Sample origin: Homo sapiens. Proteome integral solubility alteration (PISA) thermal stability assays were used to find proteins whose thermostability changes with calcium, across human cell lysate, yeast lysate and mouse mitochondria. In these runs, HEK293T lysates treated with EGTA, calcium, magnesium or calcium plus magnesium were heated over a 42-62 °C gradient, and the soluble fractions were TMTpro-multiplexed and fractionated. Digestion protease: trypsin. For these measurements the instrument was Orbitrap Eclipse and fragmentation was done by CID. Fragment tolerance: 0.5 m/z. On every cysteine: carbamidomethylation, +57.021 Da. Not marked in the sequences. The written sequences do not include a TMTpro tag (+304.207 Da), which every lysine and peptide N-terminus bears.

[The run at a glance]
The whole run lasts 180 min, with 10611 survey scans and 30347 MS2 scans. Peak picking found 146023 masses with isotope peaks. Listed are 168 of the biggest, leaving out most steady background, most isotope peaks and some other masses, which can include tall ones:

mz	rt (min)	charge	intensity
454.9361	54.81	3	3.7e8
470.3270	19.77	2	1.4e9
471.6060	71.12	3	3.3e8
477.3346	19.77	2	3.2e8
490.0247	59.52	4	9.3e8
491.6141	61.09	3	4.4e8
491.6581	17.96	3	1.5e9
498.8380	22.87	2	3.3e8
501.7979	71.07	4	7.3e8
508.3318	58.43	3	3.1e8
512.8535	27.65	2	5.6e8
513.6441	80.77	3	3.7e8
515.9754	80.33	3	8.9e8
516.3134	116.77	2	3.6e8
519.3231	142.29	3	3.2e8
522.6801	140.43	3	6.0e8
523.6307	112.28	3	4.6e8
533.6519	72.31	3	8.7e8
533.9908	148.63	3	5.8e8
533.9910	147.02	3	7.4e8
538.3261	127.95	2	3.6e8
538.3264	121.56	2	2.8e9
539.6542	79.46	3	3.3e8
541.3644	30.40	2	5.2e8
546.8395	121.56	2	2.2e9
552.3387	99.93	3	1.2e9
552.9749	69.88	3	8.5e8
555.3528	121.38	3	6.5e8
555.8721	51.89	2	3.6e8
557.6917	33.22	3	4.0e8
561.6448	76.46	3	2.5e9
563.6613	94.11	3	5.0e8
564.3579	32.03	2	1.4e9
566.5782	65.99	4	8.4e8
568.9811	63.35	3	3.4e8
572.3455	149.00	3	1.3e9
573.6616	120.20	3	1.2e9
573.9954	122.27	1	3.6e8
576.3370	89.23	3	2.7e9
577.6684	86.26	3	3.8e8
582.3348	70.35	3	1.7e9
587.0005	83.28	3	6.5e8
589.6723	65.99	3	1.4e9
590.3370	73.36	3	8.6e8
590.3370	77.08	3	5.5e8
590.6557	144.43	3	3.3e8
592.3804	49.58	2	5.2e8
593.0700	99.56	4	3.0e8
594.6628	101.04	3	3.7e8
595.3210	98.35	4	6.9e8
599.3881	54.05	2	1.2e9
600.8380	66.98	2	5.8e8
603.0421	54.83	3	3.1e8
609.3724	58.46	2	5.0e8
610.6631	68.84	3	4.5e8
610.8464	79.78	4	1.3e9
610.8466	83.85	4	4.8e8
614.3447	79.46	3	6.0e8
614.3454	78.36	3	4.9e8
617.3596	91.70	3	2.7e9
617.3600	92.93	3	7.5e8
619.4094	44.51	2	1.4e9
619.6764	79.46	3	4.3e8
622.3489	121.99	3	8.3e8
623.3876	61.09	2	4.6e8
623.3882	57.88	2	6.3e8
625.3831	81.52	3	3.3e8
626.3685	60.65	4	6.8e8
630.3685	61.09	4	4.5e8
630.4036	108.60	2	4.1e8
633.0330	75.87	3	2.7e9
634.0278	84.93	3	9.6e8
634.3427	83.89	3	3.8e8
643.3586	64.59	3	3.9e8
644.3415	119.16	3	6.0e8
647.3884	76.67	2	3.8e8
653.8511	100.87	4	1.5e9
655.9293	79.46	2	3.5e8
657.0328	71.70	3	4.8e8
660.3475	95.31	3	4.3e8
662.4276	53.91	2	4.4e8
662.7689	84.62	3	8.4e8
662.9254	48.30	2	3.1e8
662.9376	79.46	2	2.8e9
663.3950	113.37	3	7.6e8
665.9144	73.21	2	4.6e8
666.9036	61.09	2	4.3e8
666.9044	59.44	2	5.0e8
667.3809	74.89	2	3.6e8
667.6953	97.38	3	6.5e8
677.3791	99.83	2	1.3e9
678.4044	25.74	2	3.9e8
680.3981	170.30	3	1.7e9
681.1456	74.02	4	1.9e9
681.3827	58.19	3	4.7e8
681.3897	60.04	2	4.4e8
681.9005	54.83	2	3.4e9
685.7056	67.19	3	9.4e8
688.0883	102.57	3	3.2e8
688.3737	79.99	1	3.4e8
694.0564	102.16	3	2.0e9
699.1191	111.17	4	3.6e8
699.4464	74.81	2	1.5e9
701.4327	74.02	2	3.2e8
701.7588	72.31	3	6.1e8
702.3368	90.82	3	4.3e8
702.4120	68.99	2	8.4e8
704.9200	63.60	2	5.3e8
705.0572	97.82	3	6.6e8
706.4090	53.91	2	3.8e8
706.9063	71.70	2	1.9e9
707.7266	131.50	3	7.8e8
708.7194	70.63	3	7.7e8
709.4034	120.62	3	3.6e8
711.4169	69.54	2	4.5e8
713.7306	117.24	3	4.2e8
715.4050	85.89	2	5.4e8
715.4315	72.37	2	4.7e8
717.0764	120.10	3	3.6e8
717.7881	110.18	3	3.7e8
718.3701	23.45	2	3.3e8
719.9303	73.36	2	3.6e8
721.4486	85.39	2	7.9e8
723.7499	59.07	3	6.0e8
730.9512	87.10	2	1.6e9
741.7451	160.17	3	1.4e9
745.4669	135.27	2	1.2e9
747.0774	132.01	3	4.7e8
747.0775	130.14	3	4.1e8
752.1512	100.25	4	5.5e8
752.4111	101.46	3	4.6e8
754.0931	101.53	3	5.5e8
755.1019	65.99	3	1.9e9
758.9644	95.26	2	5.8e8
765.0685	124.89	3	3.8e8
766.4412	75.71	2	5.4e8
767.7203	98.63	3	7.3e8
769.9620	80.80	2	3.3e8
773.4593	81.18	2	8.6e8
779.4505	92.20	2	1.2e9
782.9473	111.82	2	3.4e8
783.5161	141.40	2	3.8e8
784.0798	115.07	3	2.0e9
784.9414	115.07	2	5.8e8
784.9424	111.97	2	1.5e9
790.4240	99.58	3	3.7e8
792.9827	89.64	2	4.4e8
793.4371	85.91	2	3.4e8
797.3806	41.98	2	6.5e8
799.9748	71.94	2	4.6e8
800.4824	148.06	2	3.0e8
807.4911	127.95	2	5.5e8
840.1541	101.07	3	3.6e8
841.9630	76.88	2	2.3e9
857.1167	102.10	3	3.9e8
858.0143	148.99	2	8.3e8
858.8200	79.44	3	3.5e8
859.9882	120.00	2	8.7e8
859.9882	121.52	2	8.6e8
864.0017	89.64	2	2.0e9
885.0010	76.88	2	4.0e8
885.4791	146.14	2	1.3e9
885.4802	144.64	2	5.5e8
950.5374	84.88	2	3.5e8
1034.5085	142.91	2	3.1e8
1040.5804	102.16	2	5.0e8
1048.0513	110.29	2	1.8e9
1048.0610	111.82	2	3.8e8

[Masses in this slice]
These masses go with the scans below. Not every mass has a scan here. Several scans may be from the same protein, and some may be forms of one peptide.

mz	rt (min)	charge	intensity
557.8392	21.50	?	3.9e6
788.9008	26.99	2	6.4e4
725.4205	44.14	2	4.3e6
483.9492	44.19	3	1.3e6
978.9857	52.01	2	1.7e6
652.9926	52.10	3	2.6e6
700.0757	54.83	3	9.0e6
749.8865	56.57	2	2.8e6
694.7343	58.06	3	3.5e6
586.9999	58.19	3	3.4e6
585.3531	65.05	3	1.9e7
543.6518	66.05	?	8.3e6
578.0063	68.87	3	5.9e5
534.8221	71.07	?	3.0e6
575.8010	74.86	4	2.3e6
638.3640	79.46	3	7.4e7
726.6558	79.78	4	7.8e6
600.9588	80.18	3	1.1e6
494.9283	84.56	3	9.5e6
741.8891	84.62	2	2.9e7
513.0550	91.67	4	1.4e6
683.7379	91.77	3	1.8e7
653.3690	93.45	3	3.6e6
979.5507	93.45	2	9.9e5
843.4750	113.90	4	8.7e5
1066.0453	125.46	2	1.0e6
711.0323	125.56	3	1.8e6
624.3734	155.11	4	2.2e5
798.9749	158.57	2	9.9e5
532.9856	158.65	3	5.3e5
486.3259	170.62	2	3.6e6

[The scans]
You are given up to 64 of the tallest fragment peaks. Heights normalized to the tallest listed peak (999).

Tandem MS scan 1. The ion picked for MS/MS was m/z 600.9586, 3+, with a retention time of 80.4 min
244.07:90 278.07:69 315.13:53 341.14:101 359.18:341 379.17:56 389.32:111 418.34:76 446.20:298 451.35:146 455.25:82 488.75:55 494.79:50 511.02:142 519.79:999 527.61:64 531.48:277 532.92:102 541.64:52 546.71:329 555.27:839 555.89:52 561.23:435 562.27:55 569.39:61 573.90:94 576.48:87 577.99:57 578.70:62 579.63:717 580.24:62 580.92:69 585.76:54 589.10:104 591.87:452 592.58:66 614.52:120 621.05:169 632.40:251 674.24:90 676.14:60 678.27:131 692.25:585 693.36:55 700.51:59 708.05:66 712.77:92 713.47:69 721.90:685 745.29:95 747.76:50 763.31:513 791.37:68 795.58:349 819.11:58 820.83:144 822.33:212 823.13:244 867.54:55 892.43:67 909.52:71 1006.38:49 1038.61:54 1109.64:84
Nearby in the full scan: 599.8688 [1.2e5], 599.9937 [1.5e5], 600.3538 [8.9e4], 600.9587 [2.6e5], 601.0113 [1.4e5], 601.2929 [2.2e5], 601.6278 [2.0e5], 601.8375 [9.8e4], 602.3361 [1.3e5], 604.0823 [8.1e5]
Peaks accounted for: 359.18 is y3 +PDQ, 446.20 is y4 +S, 561.23 is y5 +D, 692.25 is y6 +M, 763.31 is y7 +A, 1006.38 is y9 +NE, 418.34 is b1 +I, 531.48 is b2 +I, 632.40 is b3 +T, 795.58 is b4 +Y, 909.52 is b5 +N, 455.25 is b5++, 1038.61 is b6 +E, 519.79 is b6++, 1109.64 is b7 +A, 555.27 is b7++, 621.05 is b8++ +M, 678.27 is b9++ +D, 721.90 is b10++ +S, 244.07 is y2-H2O, 341.14 is y3-H2O, 674.24 is y6-H2O, 745.29 is y7-H2O, 614.52 is b3-H2O, 511.02 is b6-H2O++, 712.77 is b10-H2O++, 819.11 is b12-H2O++, 562.27 is y5 13C, 693.36 is y6 13C
Candidate sequences: {"IITYNEAMDSPDQ": 0.99}

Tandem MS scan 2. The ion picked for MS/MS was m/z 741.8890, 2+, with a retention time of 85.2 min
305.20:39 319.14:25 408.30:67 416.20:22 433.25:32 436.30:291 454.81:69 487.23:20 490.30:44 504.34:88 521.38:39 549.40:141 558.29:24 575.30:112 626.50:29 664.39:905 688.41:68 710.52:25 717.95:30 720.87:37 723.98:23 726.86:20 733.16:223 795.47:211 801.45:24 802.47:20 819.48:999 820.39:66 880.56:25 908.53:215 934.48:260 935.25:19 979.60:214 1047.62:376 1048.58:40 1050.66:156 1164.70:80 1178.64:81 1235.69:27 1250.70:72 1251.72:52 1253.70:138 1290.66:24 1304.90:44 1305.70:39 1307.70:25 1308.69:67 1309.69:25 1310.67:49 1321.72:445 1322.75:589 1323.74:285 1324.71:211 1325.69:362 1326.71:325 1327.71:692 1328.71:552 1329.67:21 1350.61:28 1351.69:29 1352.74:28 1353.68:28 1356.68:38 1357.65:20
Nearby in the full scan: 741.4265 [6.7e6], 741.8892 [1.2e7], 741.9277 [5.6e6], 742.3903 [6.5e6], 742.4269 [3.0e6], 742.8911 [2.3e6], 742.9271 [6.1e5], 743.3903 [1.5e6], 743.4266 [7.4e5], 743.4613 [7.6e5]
Peaks accounted for: 319.14 is y3 +SGR, 433.25 is y4 +N, 504.34 is y5 +A, 575.30 is y6 +A, 688.41 is y7 +L, 819.48 is y8 +M, 934.48 is y9 +D, 1047.62 is y10 +I, 436.30 is b1 +M, 549.40 is b2 +I, 664.39 is b3 +D, 795.47 is b4 +M, 908.53 is b5 +L, 979.60 is b6 +A, 1050.66 is b7 +A, 1164.70 is b8 +N, 1251.72 is b9 +S, 1308.69 is b10 +G, 416.20 is y4-NH3, 487.23 is y5-NH3, 558.29 is y6-NH3, 801.45 is y8-H2O, 1290.66 is b10-H2O, 408.30 is a1, 521.38 is a2, 880.56 is a5, 733.16 is precursor-H2O++, 820.39 is y8 13C, 1048.58 is y10 13C, 1309.69 is b10 13C
Candidate sequences: {"MIDMLAANSGR": 0.99}

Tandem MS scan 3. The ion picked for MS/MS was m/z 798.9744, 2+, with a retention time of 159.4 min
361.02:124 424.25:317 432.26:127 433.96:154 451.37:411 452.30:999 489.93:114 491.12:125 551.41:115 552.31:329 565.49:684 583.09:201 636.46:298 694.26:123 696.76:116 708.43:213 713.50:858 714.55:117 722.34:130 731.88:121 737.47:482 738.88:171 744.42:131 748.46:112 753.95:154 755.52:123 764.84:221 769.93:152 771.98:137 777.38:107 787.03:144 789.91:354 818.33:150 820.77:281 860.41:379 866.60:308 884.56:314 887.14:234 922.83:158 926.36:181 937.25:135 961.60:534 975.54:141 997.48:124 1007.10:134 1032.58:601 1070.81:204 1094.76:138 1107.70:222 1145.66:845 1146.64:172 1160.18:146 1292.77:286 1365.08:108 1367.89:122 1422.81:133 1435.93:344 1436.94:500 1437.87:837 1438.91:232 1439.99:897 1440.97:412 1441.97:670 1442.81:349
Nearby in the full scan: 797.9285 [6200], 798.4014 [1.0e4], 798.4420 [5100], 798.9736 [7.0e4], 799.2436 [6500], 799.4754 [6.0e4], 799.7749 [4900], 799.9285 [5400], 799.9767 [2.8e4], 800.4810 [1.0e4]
Peaks accounted for: 432.26 is y4, 713.50 is y7 +PLA, 860.41 is y8 +F, 961.60 is y9 +T, 1032.58 is y10 +A, 1145.66 is y11 +L, 452.30 is b1 +F, 565.49 is b2 +L, 636.46 is b3 +A, 737.47 is b4 +T, 884.56 is b5 +F, 1094.76 is b7 +PL, 1422.81 is b11, 866.60 is b5-H2O, 424.25 is a1, 789.91 is precursor-H2O++, 714.55 is y7 13C, 1146.64 is y11 13C
Candidate sequences: {"FLATFPLAAVSR": 0.99}

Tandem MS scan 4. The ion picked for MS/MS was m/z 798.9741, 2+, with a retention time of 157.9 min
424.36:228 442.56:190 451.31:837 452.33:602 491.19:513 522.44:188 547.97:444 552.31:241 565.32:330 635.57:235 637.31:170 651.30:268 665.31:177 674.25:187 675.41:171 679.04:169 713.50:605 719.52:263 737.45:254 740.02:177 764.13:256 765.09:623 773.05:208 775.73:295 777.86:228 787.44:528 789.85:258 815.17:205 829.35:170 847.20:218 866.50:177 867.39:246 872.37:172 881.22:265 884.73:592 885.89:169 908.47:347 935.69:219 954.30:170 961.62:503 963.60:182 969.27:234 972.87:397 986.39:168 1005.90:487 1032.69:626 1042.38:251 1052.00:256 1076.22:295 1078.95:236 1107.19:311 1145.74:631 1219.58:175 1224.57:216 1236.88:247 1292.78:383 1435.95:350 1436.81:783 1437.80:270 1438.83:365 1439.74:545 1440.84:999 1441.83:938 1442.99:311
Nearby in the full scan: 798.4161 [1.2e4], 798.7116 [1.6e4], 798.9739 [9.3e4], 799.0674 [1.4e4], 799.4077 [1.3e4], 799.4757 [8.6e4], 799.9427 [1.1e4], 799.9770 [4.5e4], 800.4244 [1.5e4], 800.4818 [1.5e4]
Same precursor as scan 3, but 2 min earlier. Recurring here: that scan's b2, b4, b5, y7, y9, y10 and y11.
Peaks accounted for: 713.50 is y7, 961.62 is y9 +TF, 1032.69 is y10 +A, 1145.74 is y11 +L, 565.32 is b2 +FL, 737.45 is b4 +AT, 884.73 is b5 +F, 1236.88 is b9, 719.52 is b4-H2O, 866.50 is b5-H2O, 963.60 is b6-H2O, 424.36 is a1, 789.85 is precursor-H2O++, 885.89 is b5 13C
Candidate sequences: {"FLATFPLAAVSR": 0.99}

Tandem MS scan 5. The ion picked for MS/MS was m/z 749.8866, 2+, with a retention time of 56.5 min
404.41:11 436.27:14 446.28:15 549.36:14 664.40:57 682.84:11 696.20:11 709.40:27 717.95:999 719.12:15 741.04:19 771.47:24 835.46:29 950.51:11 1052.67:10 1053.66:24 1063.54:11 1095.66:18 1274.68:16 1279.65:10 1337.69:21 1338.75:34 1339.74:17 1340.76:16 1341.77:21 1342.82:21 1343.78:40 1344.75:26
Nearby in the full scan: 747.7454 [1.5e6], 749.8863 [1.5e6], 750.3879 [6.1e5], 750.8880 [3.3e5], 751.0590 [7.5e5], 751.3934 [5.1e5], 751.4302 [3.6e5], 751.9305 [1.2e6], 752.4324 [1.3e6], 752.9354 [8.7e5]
Compared with scan 2, the neutral mass is about 16.00 Da heavier. Shared peaks include scan 2's b1, b2 and b3. Shifted by that mass: scan 2's y8 to 835.46.
Peaks accounted for: 835.46 is y8, 436.27 is b1 +M, 549.36 is b2 +I, 664.40 is b3 +D
Candidate sequences: {"MIDM(ox)LAANSGR": 0.90}

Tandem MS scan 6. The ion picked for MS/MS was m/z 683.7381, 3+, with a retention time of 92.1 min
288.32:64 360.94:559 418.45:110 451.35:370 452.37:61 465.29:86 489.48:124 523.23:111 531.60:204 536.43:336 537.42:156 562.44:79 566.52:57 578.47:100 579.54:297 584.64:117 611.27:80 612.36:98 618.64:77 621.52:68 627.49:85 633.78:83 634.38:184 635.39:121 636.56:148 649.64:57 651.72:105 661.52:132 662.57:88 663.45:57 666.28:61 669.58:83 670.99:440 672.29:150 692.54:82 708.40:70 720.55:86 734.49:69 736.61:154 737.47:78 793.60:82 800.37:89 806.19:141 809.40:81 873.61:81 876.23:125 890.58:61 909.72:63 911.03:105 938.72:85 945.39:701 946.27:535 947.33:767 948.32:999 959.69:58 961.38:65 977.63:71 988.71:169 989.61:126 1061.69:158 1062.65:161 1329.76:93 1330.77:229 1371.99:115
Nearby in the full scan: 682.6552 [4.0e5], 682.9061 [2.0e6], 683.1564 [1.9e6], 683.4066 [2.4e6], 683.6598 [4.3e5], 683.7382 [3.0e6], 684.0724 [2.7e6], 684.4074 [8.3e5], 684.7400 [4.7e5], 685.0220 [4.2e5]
Peaks accounted for: 451.35 is y1 +K, 720.55 is y3 +LR, 360.94 is y3++, 418.45 is y4++ +D, 1061.69 is y6 +PE, 531.60 is y6++, 736.61 is y10++, 465.29 is b1 +C, 578.47 is b2 +L, 988.71 is b6, 1329.76 is b9 +PED, 800.37 is b11++ +LR, 661.52 is b3-H2O, 452.37 is y1 13C, 989.61 is b6 13C
Candidate sequences: {"CLTPLVPEDLRK": 0.98}

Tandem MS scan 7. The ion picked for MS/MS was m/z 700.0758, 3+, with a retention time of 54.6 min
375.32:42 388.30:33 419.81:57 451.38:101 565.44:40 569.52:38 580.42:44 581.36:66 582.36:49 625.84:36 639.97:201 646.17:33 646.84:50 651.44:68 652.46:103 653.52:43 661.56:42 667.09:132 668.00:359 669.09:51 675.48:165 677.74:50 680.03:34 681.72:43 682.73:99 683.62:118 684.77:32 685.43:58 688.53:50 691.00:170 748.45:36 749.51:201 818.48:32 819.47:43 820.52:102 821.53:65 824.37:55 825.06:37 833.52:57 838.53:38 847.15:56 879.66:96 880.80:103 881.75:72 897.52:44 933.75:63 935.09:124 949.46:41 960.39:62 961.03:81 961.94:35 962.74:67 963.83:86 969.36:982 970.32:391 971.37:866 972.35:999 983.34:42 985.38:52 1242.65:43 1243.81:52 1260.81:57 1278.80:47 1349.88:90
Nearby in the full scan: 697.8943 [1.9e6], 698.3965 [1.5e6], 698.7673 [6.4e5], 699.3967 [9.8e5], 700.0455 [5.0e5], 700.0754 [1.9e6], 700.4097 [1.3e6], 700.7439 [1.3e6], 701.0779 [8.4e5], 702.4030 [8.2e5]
Peaks accounted for: 451.38 is y1 +K, 565.44 is y2 +N, 652.46 is y3 +S, 749.51 is y4 +P, 375.32 is y4++, 820.52 is y5 +A, 847.15 is y12++, 569.52 is b2 +TY, 838.53 is b4 +LR, 419.81 is b4++, 1278.80 is b8, 639.97 is b8++, 1349.88 is b9 +A, 675.48 is b9++, 653.52 is y3 13C
Candidate sequences: {"TYLRPITEAPSNK": 0.99}

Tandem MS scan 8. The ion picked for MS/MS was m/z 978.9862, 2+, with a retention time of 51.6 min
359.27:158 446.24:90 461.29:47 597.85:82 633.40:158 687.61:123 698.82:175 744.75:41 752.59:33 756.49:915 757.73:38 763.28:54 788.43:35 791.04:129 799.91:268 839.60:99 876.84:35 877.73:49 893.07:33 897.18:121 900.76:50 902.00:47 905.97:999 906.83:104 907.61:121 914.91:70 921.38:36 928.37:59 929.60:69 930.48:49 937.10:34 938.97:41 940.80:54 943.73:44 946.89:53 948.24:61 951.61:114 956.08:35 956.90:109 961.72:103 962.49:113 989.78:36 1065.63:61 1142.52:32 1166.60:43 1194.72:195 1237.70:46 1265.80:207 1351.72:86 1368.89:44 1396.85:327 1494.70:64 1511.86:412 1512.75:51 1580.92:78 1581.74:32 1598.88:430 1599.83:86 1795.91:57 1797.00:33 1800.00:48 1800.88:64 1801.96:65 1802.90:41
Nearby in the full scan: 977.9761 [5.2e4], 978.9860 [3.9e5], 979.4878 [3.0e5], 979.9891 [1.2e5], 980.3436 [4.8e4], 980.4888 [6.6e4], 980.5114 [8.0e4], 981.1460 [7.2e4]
Relative to scan 1, the neutral mass is about 156.10 Da heavier. The peaks in common include scan 1's y3, y4 and y7. Moved by the same mass, divided by the ion's charge: scan 1's b2 to 687.61 (b3 here), b4 to 951.61 (b5 here), b5 to 1065.63 (b6 here), b6 to 1194.72 (b7 here), b6++ to 597.85 (b7++ here).
Peaks accounted for: 359.27 is y3 +PDQ, 446.24 is y4 +S, 763.28 is y7 +AMD, 461.29 is b1 +R, 687.61 is b3 +II, 951.61 is b5 +TY, 1065.63 is b6 +N, 1194.72 is b7 +E, 597.85 is b7++, 1265.80 is b8 +A, 633.40 is b8++, 1396.85 is b9 +M, 1511.86 is b10 +D, 756.49 is b10++, 1598.88 is b11 +S, 799.91 is b11++, 905.97 is b13++ +PD, 1580.92 is b11-H2O, 791.04 is b11-H2O++, 839.60 is b12-H2O++, 897.18 is b13-H2O++, 1237.70 is a8, 1368.89 is a9, 1512.75 is b10 13C, 1581.74 is b11-H2O 13C, 1599.83 is b11 13C
Candidate sequences: {"RIITYNEAMDSPDQ": 0.99}

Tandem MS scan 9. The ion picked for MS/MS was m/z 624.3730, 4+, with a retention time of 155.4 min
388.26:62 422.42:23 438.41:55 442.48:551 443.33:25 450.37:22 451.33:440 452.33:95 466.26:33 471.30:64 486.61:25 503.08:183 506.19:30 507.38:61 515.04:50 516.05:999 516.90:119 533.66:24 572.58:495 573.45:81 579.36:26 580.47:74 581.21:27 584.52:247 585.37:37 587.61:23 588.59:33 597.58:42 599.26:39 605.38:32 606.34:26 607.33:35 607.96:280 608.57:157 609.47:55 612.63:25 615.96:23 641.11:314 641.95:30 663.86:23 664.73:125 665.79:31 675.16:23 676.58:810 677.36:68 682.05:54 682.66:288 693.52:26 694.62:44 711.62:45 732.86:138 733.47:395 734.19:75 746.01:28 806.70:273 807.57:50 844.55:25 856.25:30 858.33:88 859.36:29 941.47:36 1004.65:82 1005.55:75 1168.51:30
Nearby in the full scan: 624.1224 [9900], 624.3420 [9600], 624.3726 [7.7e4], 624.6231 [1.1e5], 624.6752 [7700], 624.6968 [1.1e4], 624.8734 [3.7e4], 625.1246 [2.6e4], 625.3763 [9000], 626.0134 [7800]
Peaks accounted for: 451.33 is y1 +K, 442.48 is y2++ +K, 516.05 is y3++ +F, 572.58 is y4++ +I, 607.96 is y5++ +A, 664.73 is y6++ +L, 746.01 is y7++ +Y, 1004.65 is b6, 503.08 is b6++, 584.52 is b7++ +Y, 641.11 is b8++ +L, 676.58 is b9++ +A, 732.86 is b10++ +I, 806.70 is b11++ +F, 858.33 is b5-NH3, 452.33 is y1 13C, 859.36 is b5-NH3 13C
Candidate sequences: {"QELEAEYLAIFKK": 0.99}

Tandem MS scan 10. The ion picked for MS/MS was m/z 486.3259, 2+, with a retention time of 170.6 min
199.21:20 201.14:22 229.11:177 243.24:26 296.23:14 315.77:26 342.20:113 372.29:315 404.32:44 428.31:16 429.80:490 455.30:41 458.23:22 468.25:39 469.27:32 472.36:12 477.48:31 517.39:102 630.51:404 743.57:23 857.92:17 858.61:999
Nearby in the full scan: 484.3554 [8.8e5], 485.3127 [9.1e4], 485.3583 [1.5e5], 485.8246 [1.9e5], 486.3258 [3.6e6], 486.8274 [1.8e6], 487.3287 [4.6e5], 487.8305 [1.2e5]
Peaks accounted for: none made
Candidate sequences: no confident match

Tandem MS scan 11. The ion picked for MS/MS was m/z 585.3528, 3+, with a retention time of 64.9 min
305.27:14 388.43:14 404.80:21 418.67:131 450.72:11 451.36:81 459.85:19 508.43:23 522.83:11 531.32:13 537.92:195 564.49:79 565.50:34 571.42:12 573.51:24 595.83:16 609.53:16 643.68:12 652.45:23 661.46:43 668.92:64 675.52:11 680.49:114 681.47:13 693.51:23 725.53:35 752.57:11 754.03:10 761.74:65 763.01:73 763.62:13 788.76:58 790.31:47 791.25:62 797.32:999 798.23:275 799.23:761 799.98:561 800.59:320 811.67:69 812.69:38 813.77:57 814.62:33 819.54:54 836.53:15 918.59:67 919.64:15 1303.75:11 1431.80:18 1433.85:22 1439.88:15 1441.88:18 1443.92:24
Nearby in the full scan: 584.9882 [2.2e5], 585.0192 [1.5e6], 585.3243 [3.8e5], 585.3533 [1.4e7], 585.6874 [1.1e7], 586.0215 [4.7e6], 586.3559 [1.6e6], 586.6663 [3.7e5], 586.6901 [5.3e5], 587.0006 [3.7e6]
Peaks accounted for: 451.36 is y1 +K, 564.49 is y2 +L, 693.51 is y3 +E, 918.59 is y5 +PQ, 537.92 is y6++ +R, 668.92 is y8++ +FD, 680.49 is b3 +LFD, 836.53 is b4 +R, 418.67 is b4++, 819.54 is b4-NH3, 681.47 is b3 13C, 919.64 is y5 13C
Candidate sequences: {"LFDRPQELK": 0.99}

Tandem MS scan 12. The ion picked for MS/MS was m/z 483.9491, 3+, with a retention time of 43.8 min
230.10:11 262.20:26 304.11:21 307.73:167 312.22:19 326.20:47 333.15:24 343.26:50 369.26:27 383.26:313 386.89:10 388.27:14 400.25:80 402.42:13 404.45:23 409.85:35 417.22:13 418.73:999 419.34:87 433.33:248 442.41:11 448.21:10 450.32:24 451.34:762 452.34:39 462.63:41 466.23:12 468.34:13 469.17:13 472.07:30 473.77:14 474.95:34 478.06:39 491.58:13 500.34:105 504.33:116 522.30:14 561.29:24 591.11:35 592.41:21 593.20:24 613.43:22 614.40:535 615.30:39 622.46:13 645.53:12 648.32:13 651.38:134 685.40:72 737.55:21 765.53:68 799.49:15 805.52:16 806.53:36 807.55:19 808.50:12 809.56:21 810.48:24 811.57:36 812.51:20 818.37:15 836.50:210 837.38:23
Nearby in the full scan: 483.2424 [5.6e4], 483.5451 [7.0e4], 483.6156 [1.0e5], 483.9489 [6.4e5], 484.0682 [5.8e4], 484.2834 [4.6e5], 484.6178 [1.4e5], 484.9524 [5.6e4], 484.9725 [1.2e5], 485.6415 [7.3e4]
Peaks accounted for: 451.34 is y1 +K, 614.40 is y2 +Y, 307.73 is y2++, 685.40 is y3 +A, 343.26 is y3++, 400.25 is y4++ +N, 433.33 is b1 +Q, 504.33 is b2 +A, 651.38 is b3 +F, 765.53 is b4 +N, 383.26 is b4++, 836.50 is b5 +A, 418.73 is b5++, 500.34 is b6++ +Y, 452.34 is y1 13C, 615.30 is y2 13C, 837.38 is b5 13C
Candidate sequences: {"QAFNAYK": 0.99}

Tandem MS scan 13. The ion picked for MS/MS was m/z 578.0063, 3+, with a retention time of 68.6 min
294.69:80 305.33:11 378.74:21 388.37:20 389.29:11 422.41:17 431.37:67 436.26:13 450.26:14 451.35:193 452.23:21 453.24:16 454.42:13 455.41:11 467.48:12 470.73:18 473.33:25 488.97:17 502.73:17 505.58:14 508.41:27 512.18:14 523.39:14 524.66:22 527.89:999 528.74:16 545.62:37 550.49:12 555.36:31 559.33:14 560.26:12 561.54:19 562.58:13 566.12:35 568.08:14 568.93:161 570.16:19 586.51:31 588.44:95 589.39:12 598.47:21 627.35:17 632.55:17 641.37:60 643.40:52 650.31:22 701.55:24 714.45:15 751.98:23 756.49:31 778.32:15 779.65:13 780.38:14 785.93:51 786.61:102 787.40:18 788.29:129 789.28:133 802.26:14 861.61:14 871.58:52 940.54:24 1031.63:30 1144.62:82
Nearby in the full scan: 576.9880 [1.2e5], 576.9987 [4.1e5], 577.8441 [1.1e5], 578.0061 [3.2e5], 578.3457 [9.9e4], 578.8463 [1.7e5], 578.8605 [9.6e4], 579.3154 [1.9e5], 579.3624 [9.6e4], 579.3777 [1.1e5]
Peaks accounted for: 451.35 is y1 +K, 588.44 is y2 +H, 294.69 is y2++, 701.55 is y3 +L, 431.37 is y4++ +C, 545.62 is y6++ +ID, 473.33 is b2 +PA, 586.51 is b3 +L, 643.40 is b4 +G, 756.49 is b5 +I, 378.74 is b5++, 871.58 is b6 +D, 1031.63 is b7 +C, 1144.62 is b8 +L, 641.37 is b9++ +H, 452.23 is y1 13C, 589.39 is y2 13C
Candidate sequences: {"PALGIDCLHK": 0.99}

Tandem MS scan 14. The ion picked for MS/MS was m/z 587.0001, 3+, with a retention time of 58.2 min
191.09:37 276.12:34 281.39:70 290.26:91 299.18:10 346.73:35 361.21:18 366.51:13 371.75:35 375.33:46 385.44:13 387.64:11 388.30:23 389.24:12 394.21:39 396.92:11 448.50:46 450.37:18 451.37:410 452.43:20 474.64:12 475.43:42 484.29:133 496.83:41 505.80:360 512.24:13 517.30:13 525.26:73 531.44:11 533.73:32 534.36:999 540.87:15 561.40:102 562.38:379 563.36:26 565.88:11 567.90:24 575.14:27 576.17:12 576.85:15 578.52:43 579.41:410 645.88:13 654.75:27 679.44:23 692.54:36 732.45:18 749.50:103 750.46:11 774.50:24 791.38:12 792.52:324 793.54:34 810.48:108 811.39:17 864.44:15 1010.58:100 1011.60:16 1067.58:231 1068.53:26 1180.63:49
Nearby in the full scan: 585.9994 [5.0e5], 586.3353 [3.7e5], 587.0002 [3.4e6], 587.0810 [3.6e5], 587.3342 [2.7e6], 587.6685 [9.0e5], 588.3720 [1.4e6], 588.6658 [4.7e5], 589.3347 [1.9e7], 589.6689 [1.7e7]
Peaks accounted for: 451.37 is y1 +K, 579.41 is y3 +AG, 290.26 is y3++, 692.54 is y4 +L, 346.73 is y4++, 375.33 is y5++ +G, 1010.58 is b6, 505.80 is b6++, 1067.58 is b7 +G, 534.36 is b7++, 1180.63 is b8 +L, 562.38 is y3-NH3, 525.26 is b7-H2O++, 561.40 is y8++ or y3-H2O, 749.50 is y5 or b4-H2O, 563.36 is y3-NH3 13C, 1011.60 is b6 13C, 1068.53 is b7 13C
Candidate sequences: {"FVSENEGLAGK": 0.55, "FVSENEGALGK": 0.20}
The peaks leave doubt about the order of one residue pair.

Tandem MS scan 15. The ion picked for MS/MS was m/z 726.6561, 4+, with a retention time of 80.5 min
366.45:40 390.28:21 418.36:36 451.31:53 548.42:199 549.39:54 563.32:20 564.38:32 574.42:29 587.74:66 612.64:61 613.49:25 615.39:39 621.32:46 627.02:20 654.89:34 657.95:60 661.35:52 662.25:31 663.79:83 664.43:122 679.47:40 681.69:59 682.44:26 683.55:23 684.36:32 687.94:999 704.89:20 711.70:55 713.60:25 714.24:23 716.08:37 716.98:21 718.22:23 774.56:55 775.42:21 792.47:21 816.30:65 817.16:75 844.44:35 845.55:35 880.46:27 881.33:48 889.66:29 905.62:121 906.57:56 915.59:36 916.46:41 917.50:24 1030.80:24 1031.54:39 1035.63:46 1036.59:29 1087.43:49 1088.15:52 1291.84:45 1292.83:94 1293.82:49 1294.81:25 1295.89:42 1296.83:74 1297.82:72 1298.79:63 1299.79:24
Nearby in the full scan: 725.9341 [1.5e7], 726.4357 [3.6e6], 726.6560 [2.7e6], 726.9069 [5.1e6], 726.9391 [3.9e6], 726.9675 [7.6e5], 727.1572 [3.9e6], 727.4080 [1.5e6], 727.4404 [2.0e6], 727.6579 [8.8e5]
Peaks accounted for: 563.32 is y5, 844.44 is y8 +IPA, 915.59 is y9 +A, 792.47 is y15++, 880.46 is b10++, 663.79 is b12+++ +TQ, 1292.83 is a6
Candidate sequences: {"HGYEKPTPIQTQAIPAIMSGR": 0.99}

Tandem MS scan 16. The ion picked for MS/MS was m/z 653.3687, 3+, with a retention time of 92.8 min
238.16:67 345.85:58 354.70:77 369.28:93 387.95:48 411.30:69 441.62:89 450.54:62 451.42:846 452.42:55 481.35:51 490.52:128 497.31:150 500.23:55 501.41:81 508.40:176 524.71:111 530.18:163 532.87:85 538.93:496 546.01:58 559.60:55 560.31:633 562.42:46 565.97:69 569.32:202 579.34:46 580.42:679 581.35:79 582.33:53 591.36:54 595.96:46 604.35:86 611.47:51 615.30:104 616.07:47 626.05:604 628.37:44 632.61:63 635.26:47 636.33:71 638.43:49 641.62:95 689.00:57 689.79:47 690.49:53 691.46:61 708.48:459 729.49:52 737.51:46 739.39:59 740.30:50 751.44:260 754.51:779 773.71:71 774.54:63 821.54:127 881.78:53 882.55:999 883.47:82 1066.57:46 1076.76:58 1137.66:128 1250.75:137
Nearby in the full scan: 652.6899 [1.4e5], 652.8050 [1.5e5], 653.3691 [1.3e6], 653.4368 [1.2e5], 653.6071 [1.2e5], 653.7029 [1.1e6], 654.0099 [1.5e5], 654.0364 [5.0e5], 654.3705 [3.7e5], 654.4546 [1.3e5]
Peaks accounted for: 451.42 is y1 +K, 580.42 is y2 +E, 708.48 is y3 +Q, 821.54 is y4 +L, 411.30 is y4++, 1076.76 is y7 +PSA, 538.93 is y7++, 604.35 is y8++ +M, 638.43 is b3 +TTM, 751.44 is b4 +I, 882.55 is b5 +M, 1066.57 is b7 +PS, 1137.66 is b8 +A, 569.32 is b8++, 1250.75 is b9 +L, 626.05 is b9++, 754.51 is b11++ +QE, 562.42 is y2-H2O, 690.49 is y3-H2O, 691.46 is y3-NH3, 560.31 is b8-H2O++, 490.52 is y6++ or b6++, 452.42 is y1 13C, 581.35 is y2 13C, 883.47 is b5 13C
Candidate sequences: {"TTMIMPSALQEK": 0.99}

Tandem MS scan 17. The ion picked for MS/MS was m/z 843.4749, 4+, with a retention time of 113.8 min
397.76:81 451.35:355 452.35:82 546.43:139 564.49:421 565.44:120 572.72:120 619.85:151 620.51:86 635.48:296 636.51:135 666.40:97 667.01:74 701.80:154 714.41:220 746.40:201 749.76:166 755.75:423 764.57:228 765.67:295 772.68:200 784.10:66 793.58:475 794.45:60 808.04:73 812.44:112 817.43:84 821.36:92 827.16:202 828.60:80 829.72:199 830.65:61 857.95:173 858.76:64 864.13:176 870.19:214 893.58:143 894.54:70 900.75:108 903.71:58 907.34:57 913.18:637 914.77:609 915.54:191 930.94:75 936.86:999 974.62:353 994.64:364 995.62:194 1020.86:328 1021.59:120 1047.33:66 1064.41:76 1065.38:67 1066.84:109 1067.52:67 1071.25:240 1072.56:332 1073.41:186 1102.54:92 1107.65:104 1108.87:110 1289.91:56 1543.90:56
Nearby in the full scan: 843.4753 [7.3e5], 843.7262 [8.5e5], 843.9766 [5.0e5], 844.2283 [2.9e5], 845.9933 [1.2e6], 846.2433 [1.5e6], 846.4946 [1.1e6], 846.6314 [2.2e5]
Peaks accounted for: 451.35 is y1 +K, 564.49 is y2 +L, 635.48 is y3 +A, 764.57 is y4 +E, 893.58 is y5 +E, 994.64 is y6 +T, 1107.65 is y7 +L, 666.40 is y9++ +SH, 1543.90 is y11 +PD, 772.68 is y11++, 1067.52 is y16++, 397.76 is b2++ +GK, 619.85 is b6++, 701.80 is b7++ +Y, 765.67 is b8++ +Q, 829.72 is b9++ +Q, 914.77 is b11++ +GL, 1020.86 is b13++ +PD, 1064.41 is b14++ +S, 755.75 is b15+++ +H, 793.58 is b16+++ +L, 870.19 is b18+++ +TE, 913.18 is b19+++ +E, 936.86 is b20+++ +A, 974.62 is b21+++ +L, 546.43 is y2-H2O or b5++, 857.95 is b10++ or y13++, 452.35 is y1 13C, 565.44 is y2 13C, 636.51 is y3 13C, 894.54 is y5 13C, 995.62 is y6 13C
Candidate sequences: {"GKPSIFYQQGLPDSHLTEEALK": 0.99}

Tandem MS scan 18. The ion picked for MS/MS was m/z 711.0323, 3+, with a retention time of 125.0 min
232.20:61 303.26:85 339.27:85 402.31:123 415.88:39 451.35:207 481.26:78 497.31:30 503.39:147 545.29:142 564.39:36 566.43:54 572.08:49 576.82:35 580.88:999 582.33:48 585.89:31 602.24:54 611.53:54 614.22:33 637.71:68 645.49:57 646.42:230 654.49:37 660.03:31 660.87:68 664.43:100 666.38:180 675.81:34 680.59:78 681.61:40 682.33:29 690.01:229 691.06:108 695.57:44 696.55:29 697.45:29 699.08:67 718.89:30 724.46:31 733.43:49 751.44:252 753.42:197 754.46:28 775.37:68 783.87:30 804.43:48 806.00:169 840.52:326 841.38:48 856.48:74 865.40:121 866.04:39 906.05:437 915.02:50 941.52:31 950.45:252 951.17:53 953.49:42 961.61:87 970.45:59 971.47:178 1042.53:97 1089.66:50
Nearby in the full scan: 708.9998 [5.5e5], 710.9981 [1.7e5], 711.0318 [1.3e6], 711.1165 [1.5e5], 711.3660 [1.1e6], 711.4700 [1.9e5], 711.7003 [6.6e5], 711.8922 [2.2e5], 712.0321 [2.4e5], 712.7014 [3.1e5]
Peaks accounted for: 232.20 is y2 +GR, 303.26 is y3 +A, 402.31 is y4 +V, 503.39 is y5 +T, 666.38 is y6 +Y, 753.42 is y7 +S, 840.52 is y8 +S, 971.47 is y9 +M, 1042.53 is y10 +A, 585.89 is y11++ +Q, 664.43 is b3 +EVM, 751.44 is b4 +S, 961.61 is b6 +PL, 1089.66 is b7 +Q, 580.88 is b8++ +A, 690.01 is b10++ +MS, 865.40 is b13++ +SYT, 915.02 is b14++ +V, 950.45 is b15++ +A, 953.49 is y9-H2O, 724.46 is b11-H2O++, 806.00 is b12-H2O++, 856.48 is b13-H2O++, 906.05 is b14-H2O++, 646.42 is b3-H2O or b9++, 754.46 is y7 13C, 841.38 is y8 13C
Candidate sequences: {"EVMSPLQAMSSYTVAGR": 0.99}

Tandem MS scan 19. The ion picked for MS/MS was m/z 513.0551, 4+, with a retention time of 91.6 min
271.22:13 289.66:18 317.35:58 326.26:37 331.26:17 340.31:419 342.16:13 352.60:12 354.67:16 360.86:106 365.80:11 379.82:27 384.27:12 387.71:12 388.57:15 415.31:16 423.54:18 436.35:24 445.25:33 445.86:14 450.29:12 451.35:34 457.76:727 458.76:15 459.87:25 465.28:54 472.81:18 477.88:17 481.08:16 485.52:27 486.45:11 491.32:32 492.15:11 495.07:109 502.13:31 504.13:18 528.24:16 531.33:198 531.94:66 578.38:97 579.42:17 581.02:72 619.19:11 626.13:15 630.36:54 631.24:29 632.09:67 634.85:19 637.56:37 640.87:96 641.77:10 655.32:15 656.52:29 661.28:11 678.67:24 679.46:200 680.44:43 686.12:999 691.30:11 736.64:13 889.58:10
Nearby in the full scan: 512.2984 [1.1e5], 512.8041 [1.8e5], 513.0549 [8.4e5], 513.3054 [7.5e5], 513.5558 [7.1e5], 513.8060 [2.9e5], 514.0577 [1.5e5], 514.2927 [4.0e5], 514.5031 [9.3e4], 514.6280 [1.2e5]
The same neutral mass as scan 6, at another charge. Shared peaks include that scan's b1, b2, y1, y3++ and y6++.
Peaks accounted for: 451.35 is y1 +K, 360.86 is y3++ +LR, 531.33 is y6++ +PED, 581.02 is y7++ +V, 637.56 is y8++ +L, 686.12 is y9++ +P, 457.76 is y9+++, 465.28 is b1 +C, 578.38 is b2 +L, 679.46 is b3 +T, 340.31 is b3++, 495.07 is b6++ +PLV, 656.52 is b9-H2O++, 579.42 is b2 13C, 680.44 is b3 13C
Candidate sequences: {"CLTPLVPEDLRK": 0.99}

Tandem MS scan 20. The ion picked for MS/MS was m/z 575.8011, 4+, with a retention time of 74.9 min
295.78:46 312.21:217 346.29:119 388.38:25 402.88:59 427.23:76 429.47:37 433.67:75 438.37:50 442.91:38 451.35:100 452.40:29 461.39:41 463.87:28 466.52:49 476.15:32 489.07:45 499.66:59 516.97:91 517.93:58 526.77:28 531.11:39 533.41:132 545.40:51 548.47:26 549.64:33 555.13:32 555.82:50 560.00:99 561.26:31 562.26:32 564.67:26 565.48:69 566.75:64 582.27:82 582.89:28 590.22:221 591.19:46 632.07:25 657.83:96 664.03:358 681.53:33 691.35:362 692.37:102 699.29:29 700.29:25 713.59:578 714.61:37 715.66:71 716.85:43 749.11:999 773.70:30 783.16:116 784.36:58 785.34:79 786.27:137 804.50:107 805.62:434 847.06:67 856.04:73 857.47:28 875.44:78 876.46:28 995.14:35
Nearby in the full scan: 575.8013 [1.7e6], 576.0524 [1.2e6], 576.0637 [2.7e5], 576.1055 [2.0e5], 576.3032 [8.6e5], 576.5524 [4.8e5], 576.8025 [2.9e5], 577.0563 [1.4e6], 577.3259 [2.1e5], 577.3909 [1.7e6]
Peaks accounted for: 312.21 is y2 +HR, 427.23 is y3 +D, 590.22 is y4 +Y, 691.35 is y5 +T, 346.29 is y5++, 804.50 is y6 +L, 875.44 is y7 +A, 533.41 is b2 +VE, 516.97 is b6++, 582.27 is b7++ +M, 664.03 is b8++ +Y, 713.59 is b9++ +V, 749.11 is b10++ +A, 805.62 is b11++ +L, 856.04 is b12++ +T, 995.14 is b14++ +YD, 857.47 is y7-H2O, 591.19 is y4 13C, 692.37 is y5 13C, 876.46 is y7 13C
Candidate sequences: {"VEVRPM(ox)MYVALTYDHR": 0.80, "VEVRPMM(ox)YVALTYDHR": 0.15}
Same sequence; the site is what is uncertain.

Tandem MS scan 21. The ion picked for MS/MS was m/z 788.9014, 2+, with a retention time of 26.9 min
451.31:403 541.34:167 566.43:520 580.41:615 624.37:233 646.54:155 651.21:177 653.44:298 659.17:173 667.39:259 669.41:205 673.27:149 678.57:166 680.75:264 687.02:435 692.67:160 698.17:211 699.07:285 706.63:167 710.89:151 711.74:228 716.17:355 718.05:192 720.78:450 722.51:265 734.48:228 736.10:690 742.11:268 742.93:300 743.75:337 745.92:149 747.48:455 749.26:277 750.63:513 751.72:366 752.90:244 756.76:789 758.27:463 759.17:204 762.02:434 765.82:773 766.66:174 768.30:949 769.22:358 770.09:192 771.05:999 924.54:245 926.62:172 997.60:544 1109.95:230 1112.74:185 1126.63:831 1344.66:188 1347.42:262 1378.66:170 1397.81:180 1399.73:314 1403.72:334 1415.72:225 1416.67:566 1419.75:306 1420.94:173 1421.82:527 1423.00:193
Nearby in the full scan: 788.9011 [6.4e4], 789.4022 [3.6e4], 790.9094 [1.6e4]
Peaks accounted for: 451.31 is y1 +K, 566.43 is y2 +D, 653.44 is y3 +S, 926.62 is y5 +CL, 997.60 is y6 +A, 1112.74 is y7 +D, 580.41 is b2 +CD, 651.21 is b3 +A, 924.54 is b5 +CL, 1126.63 is b7 +SD
Candidate sequences: {"CDACLSDK": 0.99}

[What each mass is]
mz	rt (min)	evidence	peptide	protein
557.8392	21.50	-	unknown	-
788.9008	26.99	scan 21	CDACLSDK	ARHGAP29
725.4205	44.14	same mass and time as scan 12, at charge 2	QAFNAYK	PRPF40A (or a close relative)
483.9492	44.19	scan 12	QAFNAYK	PRPF40A (or a close relative)
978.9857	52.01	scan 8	RIITYNEAMDSPDQ	NUFIP2
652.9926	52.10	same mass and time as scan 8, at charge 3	RIITYNEAMDSPDQ	NUFIP2
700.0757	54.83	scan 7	TYLRPITEAPSNK	DENND4C
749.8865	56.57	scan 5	MIDM(ox)LAANSGR	DDX46
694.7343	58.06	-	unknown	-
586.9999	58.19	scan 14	FVSENEGLAGK (uncertain)	-
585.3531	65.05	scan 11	LFDRPQELK	DENND4C
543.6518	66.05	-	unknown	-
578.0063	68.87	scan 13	PALGIDCLHK	CCT5
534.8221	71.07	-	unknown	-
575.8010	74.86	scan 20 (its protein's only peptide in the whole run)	VEVRPM(ox)MYVALTYDHR (site uncertain)	DLST (rests on one peptide)
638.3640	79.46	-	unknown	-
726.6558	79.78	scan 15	HGYEKPTPIQTQAIPAIMSGR	DDX46
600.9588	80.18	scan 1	IITYNEAMDSPDQ	NUFIP2
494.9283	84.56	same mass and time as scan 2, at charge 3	MIDMLAANSGR	DDX46
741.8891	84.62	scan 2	MIDMLAANSGR	DDX46
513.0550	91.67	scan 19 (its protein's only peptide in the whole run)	CLTPLVPEDLRK	RAD21 (rests on one peptide)
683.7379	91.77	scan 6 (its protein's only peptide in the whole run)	CLTPLVPEDLRK	RAD21 (rests on one peptide)
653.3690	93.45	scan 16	TTMIMPSALQEK	ARHGAP29
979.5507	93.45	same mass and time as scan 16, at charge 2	TTMIMPSALQEK	ARHGAP29
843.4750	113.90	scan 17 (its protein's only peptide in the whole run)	GKPSIFYQQGLPDSHLTEEALK	ALMS1 (rests on one peptide)
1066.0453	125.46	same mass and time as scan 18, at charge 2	EVMSPLQAMSSYTVAGR	NLN
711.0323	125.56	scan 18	EVMSPLQAMSSYTVAGR	NLN
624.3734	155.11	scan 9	QELEAEYLAIFKK	SNX6 (or a close relative)
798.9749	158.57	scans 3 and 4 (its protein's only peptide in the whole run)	FLATFPLAAVSR	PTPRU (rests on one peptide)
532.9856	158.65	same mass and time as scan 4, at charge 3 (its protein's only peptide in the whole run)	FLATFPLAAVSR	PTPRU (rests on one peptide)
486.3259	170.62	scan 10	unknown	-

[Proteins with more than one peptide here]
- Scans 1 and 8: 2 peptides of FMR1-interacting protein NUFIP2 (NUFIP2, Q7Z417). These scans cover residues 682-695 of its 695 residues.
- Scans 2, 5 and 15: 2 peptides of Probable ATP-dependent RNA helicase DDX46 (DDX46, Q7L014). These scans cover residues 390-410 and 506-516 of its 1031 residues.
- Scans 7 and 11: 2 peptides of DENN domain-containing protein 4C (DENND4C, Q5VZ89). These scans cover residues 579-591 and 718-726 of its 1909 residues.
- Scans 16 and 21: 2 peptides of Rho GTPase-activating protein 29 (ARHGAP29, Q52LW3). These scans cover residues 963-970 and 1094-1105 of its 1261 residues.